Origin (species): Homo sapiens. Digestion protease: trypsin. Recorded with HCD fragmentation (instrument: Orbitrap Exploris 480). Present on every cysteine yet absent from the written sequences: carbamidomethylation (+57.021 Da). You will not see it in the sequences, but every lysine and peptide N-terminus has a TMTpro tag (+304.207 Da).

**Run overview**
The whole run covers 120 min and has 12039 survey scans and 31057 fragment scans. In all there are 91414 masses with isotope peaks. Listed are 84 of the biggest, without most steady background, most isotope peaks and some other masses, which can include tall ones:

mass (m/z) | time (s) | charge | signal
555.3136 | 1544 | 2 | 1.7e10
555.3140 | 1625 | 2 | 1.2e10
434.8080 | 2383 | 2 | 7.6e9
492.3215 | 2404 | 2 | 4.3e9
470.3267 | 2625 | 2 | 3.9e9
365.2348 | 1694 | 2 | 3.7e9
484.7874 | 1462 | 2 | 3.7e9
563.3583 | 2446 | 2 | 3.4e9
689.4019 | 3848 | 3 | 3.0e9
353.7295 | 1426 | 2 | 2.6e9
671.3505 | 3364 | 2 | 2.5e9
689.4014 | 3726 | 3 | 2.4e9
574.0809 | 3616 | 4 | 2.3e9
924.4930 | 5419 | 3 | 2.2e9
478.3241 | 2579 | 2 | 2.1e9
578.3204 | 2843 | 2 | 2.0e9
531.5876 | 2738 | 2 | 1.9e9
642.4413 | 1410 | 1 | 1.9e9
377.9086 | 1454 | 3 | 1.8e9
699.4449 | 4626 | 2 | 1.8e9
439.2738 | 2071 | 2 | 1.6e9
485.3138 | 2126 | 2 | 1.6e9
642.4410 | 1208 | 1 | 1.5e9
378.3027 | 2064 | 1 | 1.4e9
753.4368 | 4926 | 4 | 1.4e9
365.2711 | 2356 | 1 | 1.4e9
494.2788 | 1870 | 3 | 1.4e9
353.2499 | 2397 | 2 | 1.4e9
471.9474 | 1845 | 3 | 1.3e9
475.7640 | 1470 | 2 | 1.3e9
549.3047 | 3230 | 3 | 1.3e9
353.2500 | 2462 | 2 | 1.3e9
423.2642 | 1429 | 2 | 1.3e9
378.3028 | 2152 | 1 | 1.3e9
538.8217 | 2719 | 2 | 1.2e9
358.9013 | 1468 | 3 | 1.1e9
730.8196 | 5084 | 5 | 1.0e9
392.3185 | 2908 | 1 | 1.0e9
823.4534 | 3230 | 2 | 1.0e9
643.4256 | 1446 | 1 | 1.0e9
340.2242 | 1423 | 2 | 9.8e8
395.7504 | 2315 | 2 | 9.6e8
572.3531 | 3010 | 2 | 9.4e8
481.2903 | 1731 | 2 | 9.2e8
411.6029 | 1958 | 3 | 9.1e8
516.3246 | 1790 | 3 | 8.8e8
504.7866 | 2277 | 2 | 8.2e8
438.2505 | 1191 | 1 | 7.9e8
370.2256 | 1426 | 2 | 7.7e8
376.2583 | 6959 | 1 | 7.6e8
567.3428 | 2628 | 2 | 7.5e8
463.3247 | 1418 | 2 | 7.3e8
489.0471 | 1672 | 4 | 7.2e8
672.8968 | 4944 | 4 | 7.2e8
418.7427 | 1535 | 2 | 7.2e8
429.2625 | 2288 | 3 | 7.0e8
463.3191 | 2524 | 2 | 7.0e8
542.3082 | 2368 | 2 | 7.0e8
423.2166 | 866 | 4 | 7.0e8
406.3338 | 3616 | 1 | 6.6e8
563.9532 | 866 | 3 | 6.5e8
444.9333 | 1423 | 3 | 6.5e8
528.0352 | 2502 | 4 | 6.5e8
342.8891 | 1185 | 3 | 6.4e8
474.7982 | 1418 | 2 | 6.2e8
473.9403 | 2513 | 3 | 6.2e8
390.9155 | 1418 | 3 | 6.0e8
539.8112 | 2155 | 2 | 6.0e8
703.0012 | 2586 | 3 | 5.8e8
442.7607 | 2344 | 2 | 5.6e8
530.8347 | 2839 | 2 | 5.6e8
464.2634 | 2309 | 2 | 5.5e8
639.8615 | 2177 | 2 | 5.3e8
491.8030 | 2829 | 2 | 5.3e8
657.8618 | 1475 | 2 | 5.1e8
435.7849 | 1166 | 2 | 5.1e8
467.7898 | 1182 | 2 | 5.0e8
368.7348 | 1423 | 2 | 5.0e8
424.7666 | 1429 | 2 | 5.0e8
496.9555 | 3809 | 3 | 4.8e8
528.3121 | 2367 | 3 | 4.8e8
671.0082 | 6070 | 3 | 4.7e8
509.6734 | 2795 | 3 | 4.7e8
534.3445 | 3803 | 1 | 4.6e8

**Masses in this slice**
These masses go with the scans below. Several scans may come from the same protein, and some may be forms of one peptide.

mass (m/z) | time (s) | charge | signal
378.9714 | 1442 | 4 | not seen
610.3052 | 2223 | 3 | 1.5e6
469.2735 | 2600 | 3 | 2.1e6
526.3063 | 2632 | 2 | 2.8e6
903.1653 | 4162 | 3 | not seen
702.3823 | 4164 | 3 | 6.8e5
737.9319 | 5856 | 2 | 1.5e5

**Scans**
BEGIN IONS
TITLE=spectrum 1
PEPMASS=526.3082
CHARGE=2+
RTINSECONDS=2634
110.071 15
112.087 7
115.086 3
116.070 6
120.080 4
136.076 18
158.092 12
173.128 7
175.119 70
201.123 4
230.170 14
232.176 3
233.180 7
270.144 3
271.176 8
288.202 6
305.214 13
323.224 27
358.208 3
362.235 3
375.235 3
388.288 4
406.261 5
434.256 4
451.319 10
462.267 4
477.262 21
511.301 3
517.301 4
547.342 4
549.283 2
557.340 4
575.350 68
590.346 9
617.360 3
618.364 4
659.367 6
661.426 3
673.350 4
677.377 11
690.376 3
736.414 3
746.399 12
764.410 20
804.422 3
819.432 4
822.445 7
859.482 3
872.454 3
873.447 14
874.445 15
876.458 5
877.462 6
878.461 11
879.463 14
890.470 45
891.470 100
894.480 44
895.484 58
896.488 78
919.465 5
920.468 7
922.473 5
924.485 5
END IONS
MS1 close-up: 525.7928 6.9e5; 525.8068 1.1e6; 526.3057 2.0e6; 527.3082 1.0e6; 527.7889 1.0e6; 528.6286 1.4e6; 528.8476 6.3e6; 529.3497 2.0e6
Interpretation: GDLSSIR
Confidence: 99%
Source protein: Fatty acid synthase (FASN, P49327)
Annotated peaks: 112.09 is imm R-NH3; 158.09 is y1-NH3; 175.12 is y1; 271.18 is y2-NH3; 288.20 is y2; 305.21 is cleaved tag; 358.21 is y3-NH3; 362.24 is b1; 375.24 is y3; 462.27 is y4; 477.26 is b2; 517.30 is parent-H2O^2; 557.34 is y5-H2O; 575.35 is y5; 590.35 is b3; 659.37 is b4-H2O; 673.35 is y6-NH3; 677.38 is b4; 690.38 is y6; 736.41 is a5; 746.40 is b5-H2O; 764.41 is b5; 859.48 is b6-H2O

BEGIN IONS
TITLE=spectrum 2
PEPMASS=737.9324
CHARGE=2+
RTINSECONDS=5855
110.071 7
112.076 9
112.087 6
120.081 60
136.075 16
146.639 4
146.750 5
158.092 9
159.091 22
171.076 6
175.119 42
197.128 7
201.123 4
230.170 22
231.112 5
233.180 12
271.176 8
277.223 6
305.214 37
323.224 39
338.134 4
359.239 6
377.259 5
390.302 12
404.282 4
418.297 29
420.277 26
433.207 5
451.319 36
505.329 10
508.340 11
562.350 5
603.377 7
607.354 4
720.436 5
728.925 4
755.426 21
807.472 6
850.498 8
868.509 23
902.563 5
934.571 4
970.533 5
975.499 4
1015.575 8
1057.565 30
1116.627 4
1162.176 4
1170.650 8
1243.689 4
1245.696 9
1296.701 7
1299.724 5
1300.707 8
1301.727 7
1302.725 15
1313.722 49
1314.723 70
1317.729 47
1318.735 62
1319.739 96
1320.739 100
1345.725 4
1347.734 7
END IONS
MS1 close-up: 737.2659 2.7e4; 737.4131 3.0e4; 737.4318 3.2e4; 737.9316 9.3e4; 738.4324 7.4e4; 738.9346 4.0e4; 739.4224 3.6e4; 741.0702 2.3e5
Interpretation: ISYSLFTALR
Confidence: 99%
Source protein: Very-long-chain 3-oxoacyl-CoA reductase (HSD17B12, Q53GQ0)
Annotated peaks: 112.09 is imm R-NH3; 120.08 is imm F; 136.08 is imm Y; 158.09 is y1-NH3; 175.12 is y1; 271.18 is y2-NH3; 305.21 is cleaved tag; 338.13 is SYS internal; 359.24 is y3; 390.30 is a1; 418.30 is b1; 505.33 is b2; 607.35 is y5; 720.44 is y6; 728.93 is parent-H2O^2; 755.43 is b4; 807.47 is y7; 850.50 is b5-H2O; 868.51 is b5; 970.53 is y8; 1015.58 is b6; 1057.57 is y9; 1116.63 is b7

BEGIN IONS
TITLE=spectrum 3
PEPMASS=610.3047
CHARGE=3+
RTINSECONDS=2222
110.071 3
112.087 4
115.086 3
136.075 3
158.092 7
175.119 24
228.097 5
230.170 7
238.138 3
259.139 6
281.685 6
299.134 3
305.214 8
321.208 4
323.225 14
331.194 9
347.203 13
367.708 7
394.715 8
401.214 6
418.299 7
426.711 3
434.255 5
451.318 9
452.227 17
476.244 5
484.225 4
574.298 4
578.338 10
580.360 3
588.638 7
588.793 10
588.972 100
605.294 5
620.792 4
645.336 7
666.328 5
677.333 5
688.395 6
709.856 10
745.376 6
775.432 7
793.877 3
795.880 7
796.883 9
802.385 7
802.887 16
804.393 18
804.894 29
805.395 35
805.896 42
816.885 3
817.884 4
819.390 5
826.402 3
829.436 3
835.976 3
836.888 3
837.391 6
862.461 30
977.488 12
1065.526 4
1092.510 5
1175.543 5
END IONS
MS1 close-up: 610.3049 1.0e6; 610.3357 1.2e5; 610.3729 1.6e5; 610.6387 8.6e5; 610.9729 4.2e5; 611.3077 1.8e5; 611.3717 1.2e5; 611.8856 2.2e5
Interpretation: ERM(ox)DDSSVLEATR
Confidence: 99%
Source protein: Isoform 1 of PALM2-AKAP2 fusion protein (PALM2AKAP2, Q9Y2D5-3) (or a close relative)
Annotated peaks: 112.09 is imm R-NH3; 158.09 is y1-NH3; 175.12 is y1; 259.14 is y2-NH3; 305.21 is cleaved tag; 347.20 is y3; 426.71 is b4^2; 434.26 is b1; 476.24 is y4; 484.23 is b5^2; 588.97 is parent-CH4SO^3; 620.79 is b8^2; 677.33 is b9^2; 688.40 is y6; 775.43 is y7; 819.39 is b12-NH3^2; 862.46 is y8; 977.49 is y9; 1092.51 is y10; 1175.54 is y11-CH4SO

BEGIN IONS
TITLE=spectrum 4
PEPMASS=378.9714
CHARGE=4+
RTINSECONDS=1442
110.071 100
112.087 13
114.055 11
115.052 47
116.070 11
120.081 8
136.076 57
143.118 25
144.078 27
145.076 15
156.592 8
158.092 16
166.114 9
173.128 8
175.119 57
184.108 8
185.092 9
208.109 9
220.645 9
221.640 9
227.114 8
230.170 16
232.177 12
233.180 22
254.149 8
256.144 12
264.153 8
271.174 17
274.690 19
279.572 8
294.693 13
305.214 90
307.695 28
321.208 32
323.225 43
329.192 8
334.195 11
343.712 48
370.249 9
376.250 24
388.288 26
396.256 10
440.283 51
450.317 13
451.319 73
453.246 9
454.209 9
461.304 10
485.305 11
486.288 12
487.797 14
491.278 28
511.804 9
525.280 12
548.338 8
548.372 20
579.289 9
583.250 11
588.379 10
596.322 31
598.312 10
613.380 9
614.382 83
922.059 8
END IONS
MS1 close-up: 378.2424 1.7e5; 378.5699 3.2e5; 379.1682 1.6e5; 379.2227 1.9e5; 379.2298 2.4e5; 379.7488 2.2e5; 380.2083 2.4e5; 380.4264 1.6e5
Interpretation: unknown

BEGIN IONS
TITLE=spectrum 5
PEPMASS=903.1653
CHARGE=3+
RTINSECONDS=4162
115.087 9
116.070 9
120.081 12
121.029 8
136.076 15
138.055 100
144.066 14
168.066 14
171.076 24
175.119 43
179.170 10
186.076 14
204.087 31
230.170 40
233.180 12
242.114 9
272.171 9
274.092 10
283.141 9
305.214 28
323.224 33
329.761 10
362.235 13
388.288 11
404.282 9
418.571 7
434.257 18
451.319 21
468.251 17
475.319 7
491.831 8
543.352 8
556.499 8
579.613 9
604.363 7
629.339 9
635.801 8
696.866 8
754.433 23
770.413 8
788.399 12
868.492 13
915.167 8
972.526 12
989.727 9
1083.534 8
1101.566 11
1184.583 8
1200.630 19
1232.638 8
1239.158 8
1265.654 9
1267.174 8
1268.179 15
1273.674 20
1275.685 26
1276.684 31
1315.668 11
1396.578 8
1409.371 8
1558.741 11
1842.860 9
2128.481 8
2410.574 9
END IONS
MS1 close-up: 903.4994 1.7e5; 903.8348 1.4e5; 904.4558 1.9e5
Interpretation: ELGLKNEDVEALQQQQTR
Confidence: 99%
Source protein: RILP-like protein 1 (RILPL1, Q5EBL4)
Annotated peaks: 175.12 is y1; 305.21 is cleaved tag; 434.26 is b1; 604.36 is b3; 754.43 is b8^2; 788.40 is y6; 868.49 is b10^2; 972.53 is y8; 1101.57 is y9; 1200.63 is y10; 1315.67 is y11; 1558.74 is y13

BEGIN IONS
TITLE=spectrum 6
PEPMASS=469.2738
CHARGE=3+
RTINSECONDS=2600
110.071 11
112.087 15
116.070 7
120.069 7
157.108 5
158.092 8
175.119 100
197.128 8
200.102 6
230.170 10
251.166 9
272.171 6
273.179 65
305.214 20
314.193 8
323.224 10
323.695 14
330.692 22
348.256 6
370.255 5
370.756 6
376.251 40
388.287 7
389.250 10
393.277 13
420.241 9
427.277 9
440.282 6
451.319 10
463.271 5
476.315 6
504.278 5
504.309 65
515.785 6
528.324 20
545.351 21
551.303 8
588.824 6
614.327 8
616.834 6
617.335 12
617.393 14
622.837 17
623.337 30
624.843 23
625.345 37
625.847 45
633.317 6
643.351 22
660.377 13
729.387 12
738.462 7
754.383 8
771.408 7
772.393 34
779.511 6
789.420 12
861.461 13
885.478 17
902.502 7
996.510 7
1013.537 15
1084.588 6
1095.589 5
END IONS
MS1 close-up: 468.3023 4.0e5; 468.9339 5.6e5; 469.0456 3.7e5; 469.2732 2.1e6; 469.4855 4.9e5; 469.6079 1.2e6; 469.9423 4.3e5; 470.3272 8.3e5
Interpretation: AQIEDTLRR
Confidence: 99%
Source protein: Coiled-coil domain-containing protein 124 (CCDC124, Q96CT7)
Annotated peaks: 112.09 is imm R-NH3; 157.11 is y1-H2O; 158.09 is y1-NH3; 175.12 is y1; 273.18 is y4^2; 305.21 is cleaved tag; 314.19 is y2-NH3; 330.69 is y5^2; 348.26 is a1; 376.25 is b1; 427.28 is y3-NH3; 463.27 is parent-H2O^3; 476.32 is a2; 504.31 is b2; 515.79 is y8^2; 528.32 is y4-NH3; 545.35 is y4; 617.39 is b3; 643.35 is y5-NH3; 660.38 is y5; 771.41 is y6-H2O; 772.39 is y6-NH3; 789.42 is y6; 861.46 is b5; 885.48 is y7-NH3; 902.50 is y7; 1013.54 is y8-NH3

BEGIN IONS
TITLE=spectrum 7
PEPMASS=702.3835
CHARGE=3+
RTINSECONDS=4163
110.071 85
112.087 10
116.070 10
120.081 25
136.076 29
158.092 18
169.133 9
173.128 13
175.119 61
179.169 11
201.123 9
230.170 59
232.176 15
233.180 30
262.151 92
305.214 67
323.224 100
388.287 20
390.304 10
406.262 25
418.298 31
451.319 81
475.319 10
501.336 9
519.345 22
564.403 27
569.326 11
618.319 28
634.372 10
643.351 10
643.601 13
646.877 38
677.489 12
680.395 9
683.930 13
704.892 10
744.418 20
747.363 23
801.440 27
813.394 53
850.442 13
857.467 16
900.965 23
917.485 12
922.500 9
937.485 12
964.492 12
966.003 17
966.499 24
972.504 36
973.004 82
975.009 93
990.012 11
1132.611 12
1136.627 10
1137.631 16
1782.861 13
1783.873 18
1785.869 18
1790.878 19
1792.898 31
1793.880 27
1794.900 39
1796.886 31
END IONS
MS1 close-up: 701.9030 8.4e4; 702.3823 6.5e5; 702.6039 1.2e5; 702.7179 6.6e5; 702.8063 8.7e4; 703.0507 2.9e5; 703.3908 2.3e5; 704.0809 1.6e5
Interpretation: TYEDIKENLESR
Confidence: 99%
Source protein: 3-mercaptopyruvate sulfurtransferase (MPST, P25325)
Annotated peaks: 112.09 is imm R-NH3; 136.08 is imm Y; 158.09 is y1-NH3; 175.12 is y1; 262.15 is y2; 305.21 is cleaved tag; 406.26 is b1; 569.33 is b2; 618.32 is y5; 646.88 is y8^2; 744.42 is b7^2; 747.36 is y6; 801.44 is b8^2; 813.39 is b4; 850.44 is y11^2; 922.50 is b10^2

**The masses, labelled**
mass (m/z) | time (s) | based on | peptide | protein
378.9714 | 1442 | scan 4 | no label | -
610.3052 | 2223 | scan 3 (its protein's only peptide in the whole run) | ERM(ox)DDSSVLEATR | PALM2AKAP2 (or a close relative) (rests on one peptide)
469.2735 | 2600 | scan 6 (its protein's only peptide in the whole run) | AQIEDTLRR | CCDC124 (rests on one peptide)
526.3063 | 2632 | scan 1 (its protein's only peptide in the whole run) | GDLSSIR | FASN (rests on one peptide)
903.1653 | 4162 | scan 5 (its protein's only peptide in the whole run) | ELGLKNEDVEALQQQQTR | RILPL1 (rests on one peptide)
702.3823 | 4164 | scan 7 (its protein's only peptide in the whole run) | TYEDIKENLESR | MPST (rests on one peptide)
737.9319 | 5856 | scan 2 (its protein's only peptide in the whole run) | ISYSLFTALR | HSD17B12 (rests on one peptide)